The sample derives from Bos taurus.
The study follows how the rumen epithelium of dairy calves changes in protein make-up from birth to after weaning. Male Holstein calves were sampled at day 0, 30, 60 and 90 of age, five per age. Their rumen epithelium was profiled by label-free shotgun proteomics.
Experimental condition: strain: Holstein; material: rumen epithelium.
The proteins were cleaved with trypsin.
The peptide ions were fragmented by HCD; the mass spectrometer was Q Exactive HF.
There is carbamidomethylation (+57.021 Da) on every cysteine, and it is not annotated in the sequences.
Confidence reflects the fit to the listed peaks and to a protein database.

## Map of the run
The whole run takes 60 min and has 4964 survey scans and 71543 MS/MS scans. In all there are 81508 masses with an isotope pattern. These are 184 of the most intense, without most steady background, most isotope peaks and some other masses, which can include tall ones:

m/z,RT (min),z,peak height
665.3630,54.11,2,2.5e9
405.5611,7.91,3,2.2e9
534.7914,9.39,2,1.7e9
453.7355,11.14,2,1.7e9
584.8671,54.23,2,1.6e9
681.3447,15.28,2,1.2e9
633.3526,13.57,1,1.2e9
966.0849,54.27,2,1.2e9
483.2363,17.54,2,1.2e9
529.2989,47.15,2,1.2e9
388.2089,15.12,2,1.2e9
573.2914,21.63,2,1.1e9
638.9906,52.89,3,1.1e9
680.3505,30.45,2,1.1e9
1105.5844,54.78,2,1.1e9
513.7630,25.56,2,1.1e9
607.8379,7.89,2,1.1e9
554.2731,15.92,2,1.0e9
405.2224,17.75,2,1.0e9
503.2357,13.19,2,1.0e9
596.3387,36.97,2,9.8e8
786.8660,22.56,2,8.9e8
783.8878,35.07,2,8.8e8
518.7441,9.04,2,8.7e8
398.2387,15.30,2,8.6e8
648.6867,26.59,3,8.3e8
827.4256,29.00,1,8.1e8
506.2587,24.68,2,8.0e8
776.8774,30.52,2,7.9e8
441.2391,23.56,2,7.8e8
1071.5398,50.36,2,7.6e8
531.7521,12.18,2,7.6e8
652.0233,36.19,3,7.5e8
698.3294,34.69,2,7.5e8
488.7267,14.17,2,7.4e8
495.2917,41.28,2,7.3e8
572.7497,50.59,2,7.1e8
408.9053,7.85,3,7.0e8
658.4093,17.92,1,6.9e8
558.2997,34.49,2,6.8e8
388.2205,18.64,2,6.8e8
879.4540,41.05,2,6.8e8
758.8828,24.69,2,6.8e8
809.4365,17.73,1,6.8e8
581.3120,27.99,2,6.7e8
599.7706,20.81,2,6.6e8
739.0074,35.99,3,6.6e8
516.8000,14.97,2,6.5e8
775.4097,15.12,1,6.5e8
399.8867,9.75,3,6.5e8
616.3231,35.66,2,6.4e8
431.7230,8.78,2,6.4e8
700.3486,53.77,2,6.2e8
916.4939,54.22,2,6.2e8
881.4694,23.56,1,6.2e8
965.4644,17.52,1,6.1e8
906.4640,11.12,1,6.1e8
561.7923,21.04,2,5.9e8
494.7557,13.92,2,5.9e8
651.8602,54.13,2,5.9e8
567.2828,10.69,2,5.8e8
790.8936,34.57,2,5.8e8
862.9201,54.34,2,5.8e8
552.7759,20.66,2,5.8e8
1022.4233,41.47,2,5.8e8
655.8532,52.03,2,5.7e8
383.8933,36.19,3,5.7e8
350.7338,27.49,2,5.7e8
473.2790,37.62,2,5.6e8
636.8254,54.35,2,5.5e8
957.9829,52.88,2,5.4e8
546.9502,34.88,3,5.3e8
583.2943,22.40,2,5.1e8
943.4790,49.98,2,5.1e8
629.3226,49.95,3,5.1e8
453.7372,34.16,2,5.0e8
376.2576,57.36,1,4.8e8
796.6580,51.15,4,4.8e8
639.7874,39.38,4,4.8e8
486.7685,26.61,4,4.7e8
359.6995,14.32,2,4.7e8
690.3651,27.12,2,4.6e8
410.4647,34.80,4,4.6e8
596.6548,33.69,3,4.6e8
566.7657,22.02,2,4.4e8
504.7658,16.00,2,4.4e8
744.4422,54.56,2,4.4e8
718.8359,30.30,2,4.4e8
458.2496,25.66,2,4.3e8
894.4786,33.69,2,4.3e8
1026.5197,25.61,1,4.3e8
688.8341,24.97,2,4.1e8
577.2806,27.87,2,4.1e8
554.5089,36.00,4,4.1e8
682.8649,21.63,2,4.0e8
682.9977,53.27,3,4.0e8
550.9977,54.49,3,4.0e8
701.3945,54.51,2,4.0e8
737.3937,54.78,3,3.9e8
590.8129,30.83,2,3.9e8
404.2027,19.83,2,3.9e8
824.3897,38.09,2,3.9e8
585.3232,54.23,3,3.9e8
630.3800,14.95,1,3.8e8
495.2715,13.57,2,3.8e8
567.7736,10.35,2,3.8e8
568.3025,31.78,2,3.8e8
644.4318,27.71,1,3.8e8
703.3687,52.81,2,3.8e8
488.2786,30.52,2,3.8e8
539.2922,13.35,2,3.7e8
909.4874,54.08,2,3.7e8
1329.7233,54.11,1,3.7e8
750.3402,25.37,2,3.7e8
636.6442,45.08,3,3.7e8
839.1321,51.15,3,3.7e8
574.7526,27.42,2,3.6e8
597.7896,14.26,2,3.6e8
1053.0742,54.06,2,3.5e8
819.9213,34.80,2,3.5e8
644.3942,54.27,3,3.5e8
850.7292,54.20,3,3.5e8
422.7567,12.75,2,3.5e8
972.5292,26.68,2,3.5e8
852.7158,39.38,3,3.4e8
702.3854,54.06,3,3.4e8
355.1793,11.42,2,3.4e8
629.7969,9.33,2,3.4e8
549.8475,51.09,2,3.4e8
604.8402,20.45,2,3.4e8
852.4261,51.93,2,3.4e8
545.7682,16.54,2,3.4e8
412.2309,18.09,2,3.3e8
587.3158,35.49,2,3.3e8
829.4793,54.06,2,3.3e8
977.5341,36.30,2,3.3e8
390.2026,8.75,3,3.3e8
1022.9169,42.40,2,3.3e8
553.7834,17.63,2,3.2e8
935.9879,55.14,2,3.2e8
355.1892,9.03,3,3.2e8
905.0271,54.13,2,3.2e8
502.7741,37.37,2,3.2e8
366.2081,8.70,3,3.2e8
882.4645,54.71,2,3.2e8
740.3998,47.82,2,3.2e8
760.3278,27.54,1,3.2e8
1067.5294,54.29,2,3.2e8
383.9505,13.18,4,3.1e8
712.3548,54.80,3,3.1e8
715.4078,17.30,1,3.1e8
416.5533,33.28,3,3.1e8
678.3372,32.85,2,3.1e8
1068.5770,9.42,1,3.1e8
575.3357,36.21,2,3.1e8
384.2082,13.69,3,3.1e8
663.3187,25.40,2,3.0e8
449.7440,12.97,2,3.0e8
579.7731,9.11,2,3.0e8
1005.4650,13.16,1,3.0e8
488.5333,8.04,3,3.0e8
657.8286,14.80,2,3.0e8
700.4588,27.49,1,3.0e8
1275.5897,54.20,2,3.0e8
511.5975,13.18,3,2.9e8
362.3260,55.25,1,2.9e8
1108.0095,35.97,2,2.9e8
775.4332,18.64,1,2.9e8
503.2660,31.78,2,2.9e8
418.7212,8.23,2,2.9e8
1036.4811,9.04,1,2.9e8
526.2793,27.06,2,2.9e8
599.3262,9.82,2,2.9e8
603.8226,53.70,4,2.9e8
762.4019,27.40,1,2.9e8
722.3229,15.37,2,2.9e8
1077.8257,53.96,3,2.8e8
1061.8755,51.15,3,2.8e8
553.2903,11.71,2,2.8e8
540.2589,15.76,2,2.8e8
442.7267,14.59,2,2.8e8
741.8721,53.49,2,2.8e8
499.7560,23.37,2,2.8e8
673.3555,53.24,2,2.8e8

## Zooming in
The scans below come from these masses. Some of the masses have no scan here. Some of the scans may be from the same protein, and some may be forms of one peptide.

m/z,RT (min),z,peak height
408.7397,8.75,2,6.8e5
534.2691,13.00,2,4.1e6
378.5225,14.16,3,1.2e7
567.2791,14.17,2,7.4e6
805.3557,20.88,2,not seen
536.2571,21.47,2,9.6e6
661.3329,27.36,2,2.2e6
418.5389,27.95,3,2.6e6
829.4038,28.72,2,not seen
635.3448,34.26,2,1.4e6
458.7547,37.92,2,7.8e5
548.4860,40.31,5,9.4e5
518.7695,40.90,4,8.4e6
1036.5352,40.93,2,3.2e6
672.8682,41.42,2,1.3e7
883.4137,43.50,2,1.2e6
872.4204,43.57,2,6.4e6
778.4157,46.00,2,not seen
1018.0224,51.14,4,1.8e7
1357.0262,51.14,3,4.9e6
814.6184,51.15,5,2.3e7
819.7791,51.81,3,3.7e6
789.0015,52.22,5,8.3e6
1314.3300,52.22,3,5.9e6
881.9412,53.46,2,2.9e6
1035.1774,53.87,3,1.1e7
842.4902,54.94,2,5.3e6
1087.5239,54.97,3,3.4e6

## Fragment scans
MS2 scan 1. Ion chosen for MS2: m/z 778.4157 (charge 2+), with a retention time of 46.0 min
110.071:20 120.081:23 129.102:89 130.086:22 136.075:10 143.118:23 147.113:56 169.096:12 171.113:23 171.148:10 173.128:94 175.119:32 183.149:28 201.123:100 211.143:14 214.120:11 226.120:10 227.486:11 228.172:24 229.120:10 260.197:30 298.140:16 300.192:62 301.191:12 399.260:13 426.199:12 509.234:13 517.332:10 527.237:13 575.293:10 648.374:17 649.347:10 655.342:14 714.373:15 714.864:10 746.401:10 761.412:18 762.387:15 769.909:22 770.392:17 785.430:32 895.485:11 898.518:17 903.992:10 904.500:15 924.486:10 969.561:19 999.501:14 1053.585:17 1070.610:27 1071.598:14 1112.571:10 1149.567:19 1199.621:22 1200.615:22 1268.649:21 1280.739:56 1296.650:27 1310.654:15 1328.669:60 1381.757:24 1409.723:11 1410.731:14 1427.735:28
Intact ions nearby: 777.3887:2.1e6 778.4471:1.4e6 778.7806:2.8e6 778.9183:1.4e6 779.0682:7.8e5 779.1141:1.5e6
Suggested sequence: KVESLQEEIAFLK with a sodium ion in place of a proton (+21.982 Da); the site is not settled 90%
Assigned peaks: 120.081 imm(F) | 129.102 y1-H2O | 130.086 y1-NH3 | 147.113 y1 | 211.143 b2-NH3 | 228.172 b2 | 260.197 y2 | 575.293 b10 2+ | 714.373 y12 2+ | 769.909 precursor-NH3 2+ | 999.501 y8 | 1149.567 b10 | 1199.621 y10 | 1200.615 y10 13C | 1268.649 a11 | 1296.650 b11 | 1310.654 y11-H2O | 1328.669 y11 | 1409.723 b12 | 1410.731 y12-NH3 | 1427.735 y12

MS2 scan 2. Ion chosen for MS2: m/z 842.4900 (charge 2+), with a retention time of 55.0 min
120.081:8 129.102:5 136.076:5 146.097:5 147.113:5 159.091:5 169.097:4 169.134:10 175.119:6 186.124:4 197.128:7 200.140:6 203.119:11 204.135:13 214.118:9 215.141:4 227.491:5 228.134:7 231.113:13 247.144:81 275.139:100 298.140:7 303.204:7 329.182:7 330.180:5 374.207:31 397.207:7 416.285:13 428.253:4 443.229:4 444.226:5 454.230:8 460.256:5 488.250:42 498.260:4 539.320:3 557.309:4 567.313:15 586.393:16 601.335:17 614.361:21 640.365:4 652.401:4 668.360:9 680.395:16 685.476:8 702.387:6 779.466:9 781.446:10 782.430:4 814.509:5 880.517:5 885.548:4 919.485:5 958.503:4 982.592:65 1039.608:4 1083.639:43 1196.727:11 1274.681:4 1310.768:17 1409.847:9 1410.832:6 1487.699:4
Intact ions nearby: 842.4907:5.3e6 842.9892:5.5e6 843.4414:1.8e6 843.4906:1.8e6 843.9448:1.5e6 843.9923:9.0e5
Suggested sequence: [+26.0157]-TFVNITPAEVGILVGK 90%
Assigned peaks: 120.081 imm(F) | 129.102 y1-H2O | 147.113 y1 | 169.097 int PA | 186.124 y2-H2O | 197.128 int IT-H2O | 200.140 int NI-CO | 204.135 y2 | 214.118 int VN | 215.141 int IT | 228.134 int NI | 247.144 a2 | 275.139 b2 | 298.140 int PAE | 303.204 y3 | 329.182 int NIT | 374.207 b3 | 397.207 int PAEV | 416.285 y4 | 428.253 int VNIT | 454.230 int PAEVG | 460.256 a4 | 488.250 b4 | 567.313 int PAEVGI | 586.393 y6 | 601.335 b5 | 702.387 b6 | 814.509 y8 | 885.548 y9 | 982.592 y10 | 1083.639 y11 | 1196.727 y12 | 1310.768 y13 | 1409.847 y14

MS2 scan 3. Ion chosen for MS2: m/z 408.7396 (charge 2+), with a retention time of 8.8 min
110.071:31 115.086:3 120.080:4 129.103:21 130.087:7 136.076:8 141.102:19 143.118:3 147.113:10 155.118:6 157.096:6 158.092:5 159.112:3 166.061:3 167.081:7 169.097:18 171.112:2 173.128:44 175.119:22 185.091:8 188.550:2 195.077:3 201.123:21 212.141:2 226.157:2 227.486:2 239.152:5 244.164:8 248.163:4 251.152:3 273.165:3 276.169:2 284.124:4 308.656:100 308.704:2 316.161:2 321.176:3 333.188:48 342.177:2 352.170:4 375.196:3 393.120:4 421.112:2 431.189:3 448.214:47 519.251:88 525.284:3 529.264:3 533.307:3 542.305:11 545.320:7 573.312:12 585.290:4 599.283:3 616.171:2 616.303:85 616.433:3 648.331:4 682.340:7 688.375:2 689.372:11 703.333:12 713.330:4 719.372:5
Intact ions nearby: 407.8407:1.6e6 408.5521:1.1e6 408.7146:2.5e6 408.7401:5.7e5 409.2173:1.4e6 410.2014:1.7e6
Suggested sequence: KGSRGSPK 90%
Assigned peaks: 129.103 y1-H2O | 130.087 y1-NH3 | 147.113 y1 | 169.097 b2-NH3 | 226.157 y2-H2O | 244.164 y2 | 573.312 b6 | 688.375 y7

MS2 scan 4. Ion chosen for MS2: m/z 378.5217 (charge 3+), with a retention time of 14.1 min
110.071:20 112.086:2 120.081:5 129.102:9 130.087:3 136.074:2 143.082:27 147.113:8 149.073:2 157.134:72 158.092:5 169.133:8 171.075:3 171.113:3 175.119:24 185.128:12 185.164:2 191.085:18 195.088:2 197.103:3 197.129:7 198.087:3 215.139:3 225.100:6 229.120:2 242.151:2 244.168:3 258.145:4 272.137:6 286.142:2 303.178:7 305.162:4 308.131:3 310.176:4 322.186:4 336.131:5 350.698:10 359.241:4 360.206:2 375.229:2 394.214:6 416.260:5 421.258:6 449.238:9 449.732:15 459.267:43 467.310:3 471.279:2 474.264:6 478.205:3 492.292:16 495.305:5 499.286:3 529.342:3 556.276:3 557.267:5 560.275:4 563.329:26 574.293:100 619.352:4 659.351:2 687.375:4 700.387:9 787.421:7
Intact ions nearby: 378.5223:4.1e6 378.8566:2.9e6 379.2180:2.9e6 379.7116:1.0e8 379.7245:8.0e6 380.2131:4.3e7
Suggested sequence: SMQSHAAVFR 99%
Assigned peaks: 110.071 imm(H) | 112.086 imm(R-NH3) | 120.081 imm(F) | 158.092 y1-NH3 | 175.119 y1 | 191.085 a2 | 242.151 int AAV | 305.162 y2-NH3 | 322.186 y2 | 350.698 y6 2+ | 394.214 y7 2+ | 421.258 y3 | 449.238 y8-H2O 2+ | 449.732 y8-NH3 2+ | 492.292 y4 | 563.329 y5 | 700.387 y6 | 787.421 y7

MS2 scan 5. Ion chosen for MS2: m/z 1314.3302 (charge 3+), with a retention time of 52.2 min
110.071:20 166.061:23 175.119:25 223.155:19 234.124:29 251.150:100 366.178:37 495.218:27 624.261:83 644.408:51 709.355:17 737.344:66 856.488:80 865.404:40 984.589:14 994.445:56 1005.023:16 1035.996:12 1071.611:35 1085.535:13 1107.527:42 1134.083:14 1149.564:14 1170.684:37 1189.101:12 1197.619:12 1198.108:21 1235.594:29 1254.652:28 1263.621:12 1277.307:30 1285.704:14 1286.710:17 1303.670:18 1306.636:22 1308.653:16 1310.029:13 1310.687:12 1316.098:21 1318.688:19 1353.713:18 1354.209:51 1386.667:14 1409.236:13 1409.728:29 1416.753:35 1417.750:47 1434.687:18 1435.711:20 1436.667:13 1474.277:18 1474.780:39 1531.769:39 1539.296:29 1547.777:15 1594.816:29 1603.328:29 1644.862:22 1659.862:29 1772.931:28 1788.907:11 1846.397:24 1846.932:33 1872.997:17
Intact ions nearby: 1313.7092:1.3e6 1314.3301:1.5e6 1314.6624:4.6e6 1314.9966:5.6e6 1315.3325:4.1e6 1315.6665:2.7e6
Suggested sequence: LHDEEIQELQAQIQEQHVQIDMDVSKPDLTAALR 99%
Assigned peaks: 110.071 imm(H) | 175.119 y1 | 223.155 a2 | 251.150 b2 | 366.178 b3 | 495.218 b4 | 624.261 b5 | 644.408 y6 | 709.355 a6 | 737.344 b6 | 856.488 y8 | 865.404 b7 | 984.589 y9 | 994.445 b8 | 1005.023 y18 2+ | 1071.611 y10 | 1107.527 b9 | 1170.684 y11 | 1189.101 y21-NH3 2+ | 1197.619 y21 2+ | 1235.594 b10 | 1285.704 y12 | 1286.710 y12 13C | 1306.636 b11 | 1308.653 precursor-NH3 3+ | 1353.713 y24 2+ | 1354.209 y24 2+ 13C | 1409.236 y25-NH3 2+ | 1409.728 y25-NH3 2+ 13C | 1416.753 y13 | 1417.750 y25 2+ | 1434.687 b12 | 1435.711 b24 2+ | 1474.277 y26 2+ | 1474.780 y26 2+ 13C | 1531.769 y14 | 1547.777 b13 | 1644.862 y15 | 1772.931 y16

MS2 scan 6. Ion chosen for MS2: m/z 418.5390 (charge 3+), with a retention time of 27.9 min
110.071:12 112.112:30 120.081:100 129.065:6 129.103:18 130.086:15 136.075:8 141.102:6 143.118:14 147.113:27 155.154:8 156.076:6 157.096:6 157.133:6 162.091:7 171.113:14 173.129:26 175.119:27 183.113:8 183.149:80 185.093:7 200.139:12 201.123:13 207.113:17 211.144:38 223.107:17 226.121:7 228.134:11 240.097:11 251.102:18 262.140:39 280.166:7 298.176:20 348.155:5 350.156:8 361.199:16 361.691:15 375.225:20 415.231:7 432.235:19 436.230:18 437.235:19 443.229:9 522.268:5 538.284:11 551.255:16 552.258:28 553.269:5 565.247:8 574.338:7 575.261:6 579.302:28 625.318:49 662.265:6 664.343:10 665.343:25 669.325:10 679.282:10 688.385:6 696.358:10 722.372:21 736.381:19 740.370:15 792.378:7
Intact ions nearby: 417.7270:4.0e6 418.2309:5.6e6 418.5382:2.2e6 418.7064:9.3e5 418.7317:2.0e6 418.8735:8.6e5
Suggested sequence: FSLNLNTNHGH 70%
Assigned peaks: 110.071 imm(H) | 120.081 imm(F) | 156.076 y1 | 207.113 a2 | 350.156 y3 | 565.247 y5 | 662.265 y6-NH3 | 792.378 y7

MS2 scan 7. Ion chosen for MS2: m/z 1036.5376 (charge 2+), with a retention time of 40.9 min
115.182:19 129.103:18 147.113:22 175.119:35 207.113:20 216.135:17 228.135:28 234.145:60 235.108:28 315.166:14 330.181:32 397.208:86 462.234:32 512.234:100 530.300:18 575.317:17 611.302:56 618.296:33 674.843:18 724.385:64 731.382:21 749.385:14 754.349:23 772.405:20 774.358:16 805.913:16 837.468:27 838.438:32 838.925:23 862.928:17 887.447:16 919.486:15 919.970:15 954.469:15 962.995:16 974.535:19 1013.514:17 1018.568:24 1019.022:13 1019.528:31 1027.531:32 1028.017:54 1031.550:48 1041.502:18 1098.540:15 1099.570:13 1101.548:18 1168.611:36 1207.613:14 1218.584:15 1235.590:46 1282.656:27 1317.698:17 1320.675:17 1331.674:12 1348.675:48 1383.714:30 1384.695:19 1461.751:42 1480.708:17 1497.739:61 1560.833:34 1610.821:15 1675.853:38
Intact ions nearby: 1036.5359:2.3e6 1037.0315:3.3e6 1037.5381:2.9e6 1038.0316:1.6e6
Suggested sequence: FSLNLNTNHGHILVDYSK 99%
Assigned peaks: 129.103 y1-H2O | 147.113 y1 | 207.113 a2 | 216.135 y2-H2O | 228.135 int LN | 234.145 y2 | 235.108 b2 | 315.166 int SLN | 330.181 b3-H2O | 397.208 y3 | 462.234 b4 | 512.234 y4 | 575.317 b5 | 611.302 y5 | 618.296 b11 2+ | 674.843 b12 2+ | 724.385 y6 | 731.382 b13 2+ | 749.385 y13 2+ | 772.405 b7-H2O | 805.913 y14 2+ | 837.468 y7 | 838.438 b15 2+ | 862.928 y15 2+ | 919.486 y16 2+ | 919.970 b16 2+ | 954.469 b17-H2O 2+ | 962.995 y17 2+ | 974.535 y8 | 1013.514 a9 | 1027.531 precursor-H2O 2+ | 1028.017 precursor-NH3 2+ | 1031.550 y9 | 1041.502 b9 | 1098.540 b10 | 1168.611 y10 | 1218.584 b11-NH3 | 1235.590 b11 | 1282.656 y11 | 1320.675 a12 | 1348.675 b12 | 1383.714 y12 | 1461.751 b13 | 1480.708 y13-NH3 | 1497.739 y13 | 1560.833 b14 | 1610.821 y14 | 1675.853 b15

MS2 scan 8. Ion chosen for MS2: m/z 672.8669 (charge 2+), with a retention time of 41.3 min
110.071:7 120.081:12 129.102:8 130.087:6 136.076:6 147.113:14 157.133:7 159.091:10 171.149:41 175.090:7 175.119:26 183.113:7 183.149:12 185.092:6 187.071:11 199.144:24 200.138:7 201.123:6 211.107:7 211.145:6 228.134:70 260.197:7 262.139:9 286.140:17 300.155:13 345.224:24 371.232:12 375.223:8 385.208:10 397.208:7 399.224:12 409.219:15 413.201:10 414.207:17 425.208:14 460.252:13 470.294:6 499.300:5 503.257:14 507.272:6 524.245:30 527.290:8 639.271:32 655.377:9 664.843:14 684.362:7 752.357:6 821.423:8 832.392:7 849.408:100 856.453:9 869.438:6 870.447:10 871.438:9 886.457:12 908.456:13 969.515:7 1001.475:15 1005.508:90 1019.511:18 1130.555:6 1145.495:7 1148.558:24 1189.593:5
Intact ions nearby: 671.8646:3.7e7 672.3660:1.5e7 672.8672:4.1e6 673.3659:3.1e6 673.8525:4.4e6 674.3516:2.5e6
Suggested sequence: unassigned

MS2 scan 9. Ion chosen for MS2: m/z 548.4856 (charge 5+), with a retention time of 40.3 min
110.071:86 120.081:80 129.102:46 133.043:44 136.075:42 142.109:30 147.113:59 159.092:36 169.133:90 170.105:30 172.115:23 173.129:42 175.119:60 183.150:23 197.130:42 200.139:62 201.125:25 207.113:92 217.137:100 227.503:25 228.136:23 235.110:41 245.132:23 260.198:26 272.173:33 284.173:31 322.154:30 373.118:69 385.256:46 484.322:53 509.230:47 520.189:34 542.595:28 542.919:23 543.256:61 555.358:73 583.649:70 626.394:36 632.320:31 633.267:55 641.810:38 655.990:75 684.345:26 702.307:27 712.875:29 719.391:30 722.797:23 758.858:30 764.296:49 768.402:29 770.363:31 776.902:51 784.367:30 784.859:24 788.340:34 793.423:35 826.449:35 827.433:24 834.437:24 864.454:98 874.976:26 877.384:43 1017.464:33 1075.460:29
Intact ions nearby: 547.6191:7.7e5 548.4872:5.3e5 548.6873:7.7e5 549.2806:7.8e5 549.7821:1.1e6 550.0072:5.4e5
Suggested sequence: MIPCDFLIPVQSQHPIRN[+0.9840]GLHHK 75%
Assigned peaks: 110.071 imm(H) | 120.081 imm(F) | 129.102 y1-H2O | 133.043 imm(C(cam)) | 147.113 y1 | 217.137 a2 | 245.132 b2 | 284.173 y2 | 373.118 int PCD | 520.189 int PCDF | 583.649 y15 3+ | 633.267 int PCDFL | 712.875 y12 2+ | 764.296 b6 | 768.402 y13-NH3 2+ | 776.902 y13 2+ | 826.449 y14 2+ | 874.976 y15 2+ | 877.384 b7

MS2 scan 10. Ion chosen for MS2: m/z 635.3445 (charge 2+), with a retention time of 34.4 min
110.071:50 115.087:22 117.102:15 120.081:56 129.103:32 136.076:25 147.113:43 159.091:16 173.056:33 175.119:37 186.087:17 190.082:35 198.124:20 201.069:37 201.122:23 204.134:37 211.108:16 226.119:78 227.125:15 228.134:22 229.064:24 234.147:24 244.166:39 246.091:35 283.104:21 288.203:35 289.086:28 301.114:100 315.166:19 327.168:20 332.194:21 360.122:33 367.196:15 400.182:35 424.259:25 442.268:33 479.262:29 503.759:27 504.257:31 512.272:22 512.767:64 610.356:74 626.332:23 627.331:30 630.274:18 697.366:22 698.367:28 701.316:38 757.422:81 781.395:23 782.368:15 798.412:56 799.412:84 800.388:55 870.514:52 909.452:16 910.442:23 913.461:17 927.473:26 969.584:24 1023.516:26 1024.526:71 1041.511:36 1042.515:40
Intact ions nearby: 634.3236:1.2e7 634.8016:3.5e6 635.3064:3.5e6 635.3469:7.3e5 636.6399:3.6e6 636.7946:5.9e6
Suggested sequence: DGQVIFPAPTPK 99%
Assigned peaks: 120.081 imm(F) | 129.103 y1-H2O | 147.113 y1 | 173.056 b2 | 244.166 y2 | 283.104 b3-H2O | 301.114 b3 | 367.196 int PAPT | 400.182 b4 | 424.259 y4-H2O | 442.268 y4 | 610.356 y6 | 626.332 precursor-H2O 2+ | 757.422 y7 | 870.514 y8 | 969.584 y9

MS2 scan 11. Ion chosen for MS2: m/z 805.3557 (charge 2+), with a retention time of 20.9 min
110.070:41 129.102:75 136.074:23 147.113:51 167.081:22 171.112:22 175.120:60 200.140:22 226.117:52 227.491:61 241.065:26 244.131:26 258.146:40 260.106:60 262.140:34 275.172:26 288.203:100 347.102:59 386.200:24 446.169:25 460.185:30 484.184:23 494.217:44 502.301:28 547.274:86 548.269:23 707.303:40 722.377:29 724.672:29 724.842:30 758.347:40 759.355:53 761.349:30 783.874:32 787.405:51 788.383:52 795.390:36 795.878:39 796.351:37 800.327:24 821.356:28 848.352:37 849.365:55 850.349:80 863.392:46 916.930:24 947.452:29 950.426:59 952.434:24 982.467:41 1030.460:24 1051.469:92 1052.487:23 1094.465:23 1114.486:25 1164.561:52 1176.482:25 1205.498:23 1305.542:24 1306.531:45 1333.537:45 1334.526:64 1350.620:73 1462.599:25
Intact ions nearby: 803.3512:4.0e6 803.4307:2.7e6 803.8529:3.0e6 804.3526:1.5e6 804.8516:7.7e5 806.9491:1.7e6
Suggested sequence: VCGELTSGVCPTSDK 90%
Assigned peaks: 129.102 y1-H2O | 147.113 y1 | 244.131 y2-H2O | 260.106 b2 | 262.140 y2 | 347.102 int CGE | 446.169 b4 | 460.185 int CGEL | 547.274 y5 | 707.303 y6 | 796.351 precursor-H2O 2+ | 863.392 y8 | 950.426 y9 | 1051.469 y10 | 1164.561 y11 | 1350.620 y13

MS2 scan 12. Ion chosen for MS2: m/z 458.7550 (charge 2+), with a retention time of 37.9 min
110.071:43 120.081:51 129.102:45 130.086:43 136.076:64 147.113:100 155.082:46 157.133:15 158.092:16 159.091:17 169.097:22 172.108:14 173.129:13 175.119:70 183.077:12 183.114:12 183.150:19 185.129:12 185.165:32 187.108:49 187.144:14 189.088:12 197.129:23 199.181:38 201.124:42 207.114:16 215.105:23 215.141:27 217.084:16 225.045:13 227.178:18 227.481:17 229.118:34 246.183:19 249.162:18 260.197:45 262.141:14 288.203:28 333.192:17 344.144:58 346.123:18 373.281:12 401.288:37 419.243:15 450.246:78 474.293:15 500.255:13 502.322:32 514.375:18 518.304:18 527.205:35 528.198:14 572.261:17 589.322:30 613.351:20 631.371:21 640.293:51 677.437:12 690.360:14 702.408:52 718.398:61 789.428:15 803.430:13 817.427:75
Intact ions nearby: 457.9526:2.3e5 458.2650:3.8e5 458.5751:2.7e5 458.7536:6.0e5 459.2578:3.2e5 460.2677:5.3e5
Suggested sequence: VDIDDLVK 99%
Assigned peaks: 129.102 y1-H2O | 130.086 y1-NH3 | 147.113 y1 | 187.108 a2 | 215.105 b2 | 246.183 y2 | 344.144 int DID | 450.246 precursor-NH3 2+ | 474.293 y4 | 589.322 y5 | 702.408 y6 | 817.427 y7

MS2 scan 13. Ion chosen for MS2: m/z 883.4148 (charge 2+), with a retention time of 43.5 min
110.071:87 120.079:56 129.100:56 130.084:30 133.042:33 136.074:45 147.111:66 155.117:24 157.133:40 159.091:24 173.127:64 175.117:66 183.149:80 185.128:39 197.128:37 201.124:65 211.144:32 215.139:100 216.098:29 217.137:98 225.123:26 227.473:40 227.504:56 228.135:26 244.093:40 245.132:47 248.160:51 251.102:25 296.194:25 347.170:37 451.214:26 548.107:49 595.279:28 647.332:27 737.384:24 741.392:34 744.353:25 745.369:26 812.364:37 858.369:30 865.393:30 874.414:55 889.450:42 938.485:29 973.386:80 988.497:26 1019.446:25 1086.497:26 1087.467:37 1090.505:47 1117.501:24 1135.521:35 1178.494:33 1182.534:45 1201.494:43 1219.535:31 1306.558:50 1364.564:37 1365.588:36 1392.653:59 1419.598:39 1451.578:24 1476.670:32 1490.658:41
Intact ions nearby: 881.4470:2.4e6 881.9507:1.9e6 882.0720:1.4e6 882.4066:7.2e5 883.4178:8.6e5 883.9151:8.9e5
Suggested sequence: unknown

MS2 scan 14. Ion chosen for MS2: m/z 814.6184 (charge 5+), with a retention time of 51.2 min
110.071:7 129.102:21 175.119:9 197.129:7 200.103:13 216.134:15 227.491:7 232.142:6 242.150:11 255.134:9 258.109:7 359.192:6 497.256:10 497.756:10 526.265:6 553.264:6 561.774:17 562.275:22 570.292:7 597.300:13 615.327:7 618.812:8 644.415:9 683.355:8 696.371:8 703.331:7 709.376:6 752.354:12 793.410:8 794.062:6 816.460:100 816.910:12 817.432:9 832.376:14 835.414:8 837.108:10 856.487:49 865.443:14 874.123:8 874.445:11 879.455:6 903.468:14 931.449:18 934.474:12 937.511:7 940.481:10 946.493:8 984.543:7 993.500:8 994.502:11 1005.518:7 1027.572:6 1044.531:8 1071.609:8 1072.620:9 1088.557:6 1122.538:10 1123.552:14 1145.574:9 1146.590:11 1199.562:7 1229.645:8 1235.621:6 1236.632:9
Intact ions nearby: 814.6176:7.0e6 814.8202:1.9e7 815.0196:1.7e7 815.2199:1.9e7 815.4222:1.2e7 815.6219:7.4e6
Relative to scan 5, this peptide measures about 128.09 Da heavier. The peaks in common include scan 5's y1, y6, y8 and y10. Moved by the same mass: that scan's b5 to 752.354 (b6 here), b6 to 865.443 (b7 here), b7 to 993.500 (b8 here), b8 to 1122.538 (b9 here), b9 to 1235.621 (b10 here).
Suggested sequence: KLHDEEIQELQAQIQEQHVQIDMDVSKPDLTAALR 90%
Assigned peaks: 110.071 imm(H) | 175.119 y1 | 497.256 b8 2+ | 497.756 b8 2+ 13C | 553.264 b9-NH3 2+ | 561.774 b9 2+ | 562.275 b9 2+ 13C | 644.415 y6 | 752.354 b6 | 856.487 y8 | 865.443 b7 | 993.500 b8 | 1071.609 y10 | 1072.620 y10 13C | 1122.538 b9 | 1235.621 b10 | 1236.632 b10 13C

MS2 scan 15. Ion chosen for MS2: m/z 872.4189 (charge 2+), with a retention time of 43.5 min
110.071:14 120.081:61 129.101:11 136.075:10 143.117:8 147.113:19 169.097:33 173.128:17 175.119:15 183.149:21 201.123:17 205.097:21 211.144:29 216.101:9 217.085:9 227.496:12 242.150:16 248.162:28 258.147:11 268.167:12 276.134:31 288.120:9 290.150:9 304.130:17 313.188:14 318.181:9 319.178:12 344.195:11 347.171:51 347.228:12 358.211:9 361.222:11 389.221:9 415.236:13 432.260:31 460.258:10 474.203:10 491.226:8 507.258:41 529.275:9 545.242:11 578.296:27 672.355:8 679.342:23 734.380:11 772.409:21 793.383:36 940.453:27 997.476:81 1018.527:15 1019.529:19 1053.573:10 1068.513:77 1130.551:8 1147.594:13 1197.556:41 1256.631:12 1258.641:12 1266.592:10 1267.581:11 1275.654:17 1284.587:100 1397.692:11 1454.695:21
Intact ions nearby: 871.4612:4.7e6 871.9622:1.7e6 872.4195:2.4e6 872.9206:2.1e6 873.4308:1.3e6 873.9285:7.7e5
Suggested sequence: AAFGLSEAGFNTACVTK 99%
Assigned peaks: 120.081 imm(F) | 129.101 y1-H2O | 147.113 y1 | 173.128 int LS-CO | 201.123 int LS | 205.097 int FG | 248.162 y2 | 276.134 int AFG | 288.120 int SEA | 290.150 b3 | 318.181 int FGL | 319.178 a4 | 347.171 b4 | 347.228 y3 | 432.260 a5 | 460.258 b5 | 507.258 y4 | 529.275 b6-H2O | 578.296 y5 | 679.342 y6 | 793.383 y7 | 940.453 y8 | 997.476 y9 | 1068.513 y10 | 1197.556 y11 | 1284.587 y12 | 1454.695 y14

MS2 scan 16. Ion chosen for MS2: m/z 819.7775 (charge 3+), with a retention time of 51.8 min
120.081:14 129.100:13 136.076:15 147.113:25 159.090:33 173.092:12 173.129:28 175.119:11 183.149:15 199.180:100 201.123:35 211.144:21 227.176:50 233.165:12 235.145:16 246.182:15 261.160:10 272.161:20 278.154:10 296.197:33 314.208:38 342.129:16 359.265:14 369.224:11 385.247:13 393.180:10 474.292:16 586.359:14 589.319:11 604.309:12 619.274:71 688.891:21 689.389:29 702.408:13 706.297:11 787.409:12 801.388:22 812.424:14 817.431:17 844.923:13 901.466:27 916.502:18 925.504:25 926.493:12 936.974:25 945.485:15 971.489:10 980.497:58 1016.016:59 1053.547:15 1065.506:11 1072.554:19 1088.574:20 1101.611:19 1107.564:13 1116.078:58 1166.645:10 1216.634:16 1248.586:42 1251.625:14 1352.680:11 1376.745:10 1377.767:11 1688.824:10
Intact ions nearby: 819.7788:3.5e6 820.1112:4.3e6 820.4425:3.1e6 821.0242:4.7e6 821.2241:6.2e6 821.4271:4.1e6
Relative to scan 12, the neutral mass is about 1540.82 Da heavier. The peaks in common include that scan's y1, y2, y4, y5, y6 and y7.
Suggested sequence: LLSLASALDDNKDGKVDIDDLVK 99%
Assigned peaks: 147.113 y1 | 173.129 int LS-CO | 199.180 a2 | 201.123 int LS | 227.176 b2 | 246.182 y2 | 272.161 int SLA | 296.197 b3-H2O | 314.208 b3 | 359.265 y3 | 385.247 int LSLA | 474.292 y4 | 589.319 y5 | 702.408 y6 | 787.409 y14 2+ | 812.424 b16-NH3 2+ | 817.431 y7 | 844.923 y15 2+ | 901.466 y16 2+ | 916.502 y8 | 926.493 b18-NH3 2+ | 936.974 y17 2+ | 971.489 y18-H2O 2+ | 980.497 y18 2+ | 1016.016 y19 2+ | 1072.554 y20 2+ | 1101.611 y10 | 1107.564 y21-NH3 2+ | 1116.078 y21 2+ | 1216.634 y11 | 1688.824 y15

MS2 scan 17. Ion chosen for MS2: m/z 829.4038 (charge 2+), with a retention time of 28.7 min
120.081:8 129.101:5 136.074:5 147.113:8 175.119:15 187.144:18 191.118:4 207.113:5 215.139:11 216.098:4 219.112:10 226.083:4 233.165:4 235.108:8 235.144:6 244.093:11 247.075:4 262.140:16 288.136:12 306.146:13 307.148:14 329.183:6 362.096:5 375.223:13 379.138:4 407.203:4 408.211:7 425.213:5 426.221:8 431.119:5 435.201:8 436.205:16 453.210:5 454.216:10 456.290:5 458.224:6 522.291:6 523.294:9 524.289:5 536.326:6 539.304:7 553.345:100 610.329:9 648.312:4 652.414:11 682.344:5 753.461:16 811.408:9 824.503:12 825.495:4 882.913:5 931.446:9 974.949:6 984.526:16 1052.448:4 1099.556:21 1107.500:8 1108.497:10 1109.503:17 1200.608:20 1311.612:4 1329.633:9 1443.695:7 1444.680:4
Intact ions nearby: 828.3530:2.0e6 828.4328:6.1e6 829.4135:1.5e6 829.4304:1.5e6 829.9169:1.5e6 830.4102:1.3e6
Suggested sequence: TLNETDCATVPPAIR 90%
Assigned peaks: 175.119 y1 | 187.144 a2 | 215.139 b2 | 216.098 int NE-CO | 226.083 int NE-H2O | 244.093 int NE | 329.183 b3 | 456.290 y4 | 458.224 b4 | 536.326 y5-NH3 | 553.345 y5 | 652.414 y6 | 753.461 y7 | 824.503 y8 | 984.526 y9 | 1099.556 y10 | 1200.608 y11 | 1329.633 y12 | 1443.695 y13

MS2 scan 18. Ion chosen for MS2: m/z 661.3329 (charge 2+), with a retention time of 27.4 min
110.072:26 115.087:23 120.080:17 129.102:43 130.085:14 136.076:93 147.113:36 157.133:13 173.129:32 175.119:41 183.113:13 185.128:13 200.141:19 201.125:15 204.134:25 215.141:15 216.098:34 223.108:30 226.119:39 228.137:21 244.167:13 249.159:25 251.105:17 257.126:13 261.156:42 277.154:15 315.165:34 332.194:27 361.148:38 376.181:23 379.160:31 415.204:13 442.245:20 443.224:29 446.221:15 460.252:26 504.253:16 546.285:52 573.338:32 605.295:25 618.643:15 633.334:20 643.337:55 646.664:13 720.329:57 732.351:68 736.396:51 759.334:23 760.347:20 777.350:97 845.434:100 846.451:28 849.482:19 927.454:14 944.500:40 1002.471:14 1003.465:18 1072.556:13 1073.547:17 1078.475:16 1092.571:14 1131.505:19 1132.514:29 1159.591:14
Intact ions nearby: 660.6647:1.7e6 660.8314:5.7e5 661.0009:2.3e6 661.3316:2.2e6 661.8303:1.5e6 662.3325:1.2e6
Suggested sequence: MPAVLGFEGSANK at M+1 80%
Assigned peaks: 120.080 imm(F) | 129.102 y1-H2O | 130.085 y1-NH3 | 147.113 y1 | 261.156 y2 | 315.165 y3-NH3 | 332.194 y3 | 605.295 y6 | 845.434 b8 | 1092.571 y11

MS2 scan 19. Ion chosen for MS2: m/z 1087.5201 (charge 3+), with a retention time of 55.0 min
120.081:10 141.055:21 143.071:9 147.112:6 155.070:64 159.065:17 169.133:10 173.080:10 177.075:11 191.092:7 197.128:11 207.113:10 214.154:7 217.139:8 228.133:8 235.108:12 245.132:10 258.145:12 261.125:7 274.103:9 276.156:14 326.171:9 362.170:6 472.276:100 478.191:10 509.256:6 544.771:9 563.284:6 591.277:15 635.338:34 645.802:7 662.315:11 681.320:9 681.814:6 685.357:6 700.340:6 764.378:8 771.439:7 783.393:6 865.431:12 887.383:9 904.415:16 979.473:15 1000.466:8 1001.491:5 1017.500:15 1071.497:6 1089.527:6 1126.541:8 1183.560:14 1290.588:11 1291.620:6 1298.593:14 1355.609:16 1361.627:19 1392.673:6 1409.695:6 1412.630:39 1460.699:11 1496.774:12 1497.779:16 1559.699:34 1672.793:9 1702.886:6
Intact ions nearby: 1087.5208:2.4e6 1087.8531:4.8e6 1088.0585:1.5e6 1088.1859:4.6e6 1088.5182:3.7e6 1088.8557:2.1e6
Suggested sequence: AYAGDIANQLASDAVQIFGGN[+0.9840]GFNTEYPVEK 99%
Assigned peaks: 120.081 imm(F) | 147.112 y1 | 169.133 int PV-CO | 197.128 int PV | 207.113 a2 | 228.133 int VQ | 235.108 b2 | 258.145 y2-H2O | 261.125 int YP | 274.103 int ASD | 276.156 y2 | 326.171 int PVE | 472.276 y4 | 478.191 b5 | 563.284 a6 | 591.277 b6 | 635.338 y5 | 662.315 b7 | 764.378 y6 | 865.431 y7 | 887.383 b9-NH3 | 904.415 b9 | 979.473 y8 | 1000.466 b10-NH3 | 1017.500 b10 | 1071.497 b11-NH3 | 1126.541 y9 | 1183.560 y10 | 1290.588 b13 | 1291.620 y24-NH3 2+ | 1298.593 y11 | 1355.609 y12 | 1361.627 b14 | 1412.630 y13 | 1460.699 b15 | 1559.699 y14 | 1672.793 y15

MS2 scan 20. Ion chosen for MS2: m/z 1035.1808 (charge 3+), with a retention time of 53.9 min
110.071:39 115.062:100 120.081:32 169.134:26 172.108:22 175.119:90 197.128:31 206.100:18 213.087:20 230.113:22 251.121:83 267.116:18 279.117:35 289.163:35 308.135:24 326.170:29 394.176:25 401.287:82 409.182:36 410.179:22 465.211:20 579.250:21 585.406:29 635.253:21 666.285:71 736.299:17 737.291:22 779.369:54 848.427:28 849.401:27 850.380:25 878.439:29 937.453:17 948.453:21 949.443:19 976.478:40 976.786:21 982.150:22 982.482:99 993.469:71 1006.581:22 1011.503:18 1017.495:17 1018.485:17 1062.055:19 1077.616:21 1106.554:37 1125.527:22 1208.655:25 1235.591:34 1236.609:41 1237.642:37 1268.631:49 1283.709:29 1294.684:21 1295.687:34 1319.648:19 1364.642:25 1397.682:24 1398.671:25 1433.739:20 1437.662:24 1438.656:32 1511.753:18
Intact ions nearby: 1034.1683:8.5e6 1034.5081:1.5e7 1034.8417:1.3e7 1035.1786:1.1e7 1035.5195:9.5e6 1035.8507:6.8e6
Suggested sequence: DSAPVLEGLKEEEITQEEIDVLSNACSK 90%
Assigned peaks: 394.176 y3 | 465.211 y4 | 579.250 y5 | 666.285 y6 | 779.369 y7 | 878.439 y8 | 993.469 y9 | 1106.554 y10 | 1235.591 y11 | 1268.631 b12 | 1364.642 y12 | 1397.682 b13

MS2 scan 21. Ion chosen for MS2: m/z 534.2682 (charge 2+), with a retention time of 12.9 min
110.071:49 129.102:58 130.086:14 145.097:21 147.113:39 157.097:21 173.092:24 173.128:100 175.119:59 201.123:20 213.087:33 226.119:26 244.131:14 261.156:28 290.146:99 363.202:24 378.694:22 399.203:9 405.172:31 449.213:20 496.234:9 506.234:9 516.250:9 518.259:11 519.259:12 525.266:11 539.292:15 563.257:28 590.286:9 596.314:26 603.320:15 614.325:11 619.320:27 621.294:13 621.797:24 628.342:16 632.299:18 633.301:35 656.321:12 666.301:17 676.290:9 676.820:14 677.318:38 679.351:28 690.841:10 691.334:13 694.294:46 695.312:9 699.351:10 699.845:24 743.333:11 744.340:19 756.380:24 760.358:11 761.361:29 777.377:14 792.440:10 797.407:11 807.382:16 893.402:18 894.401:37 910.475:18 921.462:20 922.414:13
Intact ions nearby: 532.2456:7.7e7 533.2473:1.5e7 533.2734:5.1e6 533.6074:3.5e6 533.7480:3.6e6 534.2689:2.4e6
Suggested sequence: [+26.0157]-EGVHGGMINK 80%
Assigned peaks: 110.071 imm(H) | 129.102 y1-H2O | 130.086 y1-NH3 | 147.113 y1 | 213.087 b2 | 244.131 y2-NH3 | 261.156 y2 | 378.694 y7 2+ | 449.213 b4 | 506.234 b5 | 525.266 precursor-H2O 2+ | 563.257 b6 | 619.320 y6 | 666.301 a7 | 676.290 b7-H2O | 694.294 b7 | 756.380 y7 | 807.382 b8

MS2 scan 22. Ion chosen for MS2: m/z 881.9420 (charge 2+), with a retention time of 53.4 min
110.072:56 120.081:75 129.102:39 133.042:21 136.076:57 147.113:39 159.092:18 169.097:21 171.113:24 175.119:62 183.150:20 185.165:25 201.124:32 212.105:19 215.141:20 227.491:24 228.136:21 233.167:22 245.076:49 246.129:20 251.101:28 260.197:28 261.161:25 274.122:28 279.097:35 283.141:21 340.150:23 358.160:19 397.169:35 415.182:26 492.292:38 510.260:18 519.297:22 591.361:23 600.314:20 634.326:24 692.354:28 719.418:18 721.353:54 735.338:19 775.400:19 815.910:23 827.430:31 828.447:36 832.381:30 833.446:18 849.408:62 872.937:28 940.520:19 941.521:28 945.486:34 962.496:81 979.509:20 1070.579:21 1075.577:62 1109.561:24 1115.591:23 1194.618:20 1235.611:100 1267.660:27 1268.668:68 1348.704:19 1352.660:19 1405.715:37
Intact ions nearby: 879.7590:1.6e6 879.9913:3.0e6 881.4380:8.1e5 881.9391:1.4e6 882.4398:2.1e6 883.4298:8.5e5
Suggested sequence: EDLGLCLLQSDCVLK 99%
Assigned peaks: 129.102 y1-H2O | 133.042 imm(C(cam)) | 147.113 y1 | 245.076 b2 | 260.197 y2 | 340.150 b3-H2O | 358.160 b3 | 397.169 b4-H2O | 415.182 b4 | 510.260 b5-H2O | 519.297 y4 | 634.326 y5 | 721.353 y6 | 832.381 y7-NH3 | 849.408 y7 | 872.937 precursor-H2O 2+ | 962.496 y8 | 1075.577 y9 | 1235.611 y10 | 1348.704 y11 | 1405.715 y12

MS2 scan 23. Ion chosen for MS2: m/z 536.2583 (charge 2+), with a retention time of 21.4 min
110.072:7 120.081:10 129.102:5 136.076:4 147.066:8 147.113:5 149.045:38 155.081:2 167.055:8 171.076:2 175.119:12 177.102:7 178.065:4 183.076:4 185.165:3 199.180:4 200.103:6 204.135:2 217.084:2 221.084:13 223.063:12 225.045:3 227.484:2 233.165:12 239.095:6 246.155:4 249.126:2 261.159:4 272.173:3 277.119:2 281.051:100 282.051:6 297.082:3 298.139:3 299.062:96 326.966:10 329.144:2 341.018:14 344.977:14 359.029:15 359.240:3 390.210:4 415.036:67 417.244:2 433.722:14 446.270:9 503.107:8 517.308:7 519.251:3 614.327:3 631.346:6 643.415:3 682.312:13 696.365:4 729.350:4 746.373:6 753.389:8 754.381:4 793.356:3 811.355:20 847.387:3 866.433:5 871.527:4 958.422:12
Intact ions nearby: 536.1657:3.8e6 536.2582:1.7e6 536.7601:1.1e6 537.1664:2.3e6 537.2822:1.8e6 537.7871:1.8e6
Suggested sequence: Q[-17.0265]DVDNASLAR 40%; else IFEYESQR 25%
Different peptides fit this precursor.
Assigned peaks, taking the likeliest candidate: 175.119 y1 | 246.155 y2 | 298.139 a3 | 359.240 y3 | 446.270 y4 | 517.308 y5 | 614.327 y6-NH3 | 631.346 y6 | 729.350 y7-NH3 | 746.373 y7

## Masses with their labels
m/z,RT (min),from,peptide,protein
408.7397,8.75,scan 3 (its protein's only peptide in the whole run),KGSRGSPK,MXRA5 (rests on one peptide)
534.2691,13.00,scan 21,[+26.0157]-EGVHGGMINK (uncertain),"PFN1, if the peptide is right"
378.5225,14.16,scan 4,SMQSHAAVFR,SDHA
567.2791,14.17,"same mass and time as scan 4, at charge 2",SMQSHAAVFR,SDHA
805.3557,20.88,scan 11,VCGELTSGVCPTSDK,IGF2R
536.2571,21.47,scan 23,Q[-17.0265]DVDNASLAR (only a guess),"VIM, if the peptide is right"
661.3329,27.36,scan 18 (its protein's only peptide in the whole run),MPAVLGFEGSANK at M+1 (uncertain),"OSGEP, if the peptide is right (rests on one peptide)"
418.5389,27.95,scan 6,FSLNLNTNHGH (uncertain),"GPI, if the peptide is right"
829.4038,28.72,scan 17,TLNETDCATVPPAIR,a variant or close relative of SDHA
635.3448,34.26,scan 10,DGQVIFPAPTPK,NNT
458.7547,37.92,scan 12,VDIDDLVK,LETM1
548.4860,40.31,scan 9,MIPCDFLIPVQSQHPIRN[+0.9840]GLHHK (uncertain),"GPI, if the peptide is right"
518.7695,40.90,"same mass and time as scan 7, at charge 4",FSLNLNTNHGHILVDYSK,GPI
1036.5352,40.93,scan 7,FSLNLNTNHGHILVDYSK,GPI
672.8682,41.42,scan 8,unknown,-
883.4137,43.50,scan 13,unknown,-
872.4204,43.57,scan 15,AAFGLSEAGFNTACVTK,SDHA
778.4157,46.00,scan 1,"KVESLQEEIAFLK, carrying a sodium ion in place of a proton (+21.982 Da) at an undetermined site",VIM
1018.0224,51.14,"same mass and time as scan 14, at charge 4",KLHDEEIQELQAQIQEQHVQIDMDVSKPDLTAALR,VIM
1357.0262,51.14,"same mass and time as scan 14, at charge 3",KLHDEEIQELQAQIQEQHVQIDMDVSKPDLTAALR,VIM
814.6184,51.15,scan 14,KLHDEEIQELQAQIQEQHVQIDMDVSKPDLTAALR,VIM
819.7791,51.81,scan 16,LLSLASALDDNKDGKVDIDDLVK,LETM1
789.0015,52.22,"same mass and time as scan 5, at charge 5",LHDEEIQELQAQIQEQHVQIDMDVSKPDLTAALR,VIM
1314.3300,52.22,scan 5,LHDEEIQELQAQIQEQHVQIDMDVSKPDLTAALR,VIM
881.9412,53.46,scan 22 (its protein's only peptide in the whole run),EDLGLCLLQSDCVLK,COA5 (rests on one peptide)
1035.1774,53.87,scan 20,DSAPVLEGLKEEEITQEEIDVLSNACSK,LETM1
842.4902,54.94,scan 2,[+26.0157]-TFVNITPAEVGILVGK,PFN1
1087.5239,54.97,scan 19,AYAGDIANQLASDAVQIFGGN[+0.9840]GFNTEYPVEK,ACADM

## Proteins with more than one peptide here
- Scans 1, 5 and 14: 3 peptides of Vimentin (VIM, P48616). These scans cover residues 223-270 of its 466 residues. Scan 23 may belong here too.
- Scans 4, 15 and 17: 3 peptides of Succinate dehydrogenase [ubiquinone] flavoprotein subunit, mitochondrial (SDHA, P31039) or of its close relatives.
- Scans 12, 16 and 20: 3 peptides of Mitochondrial proton/calcium exchanger protein (LETM1, Q0VCA3). These scans cover residues 519-546 and 661-683 of its 732 residues.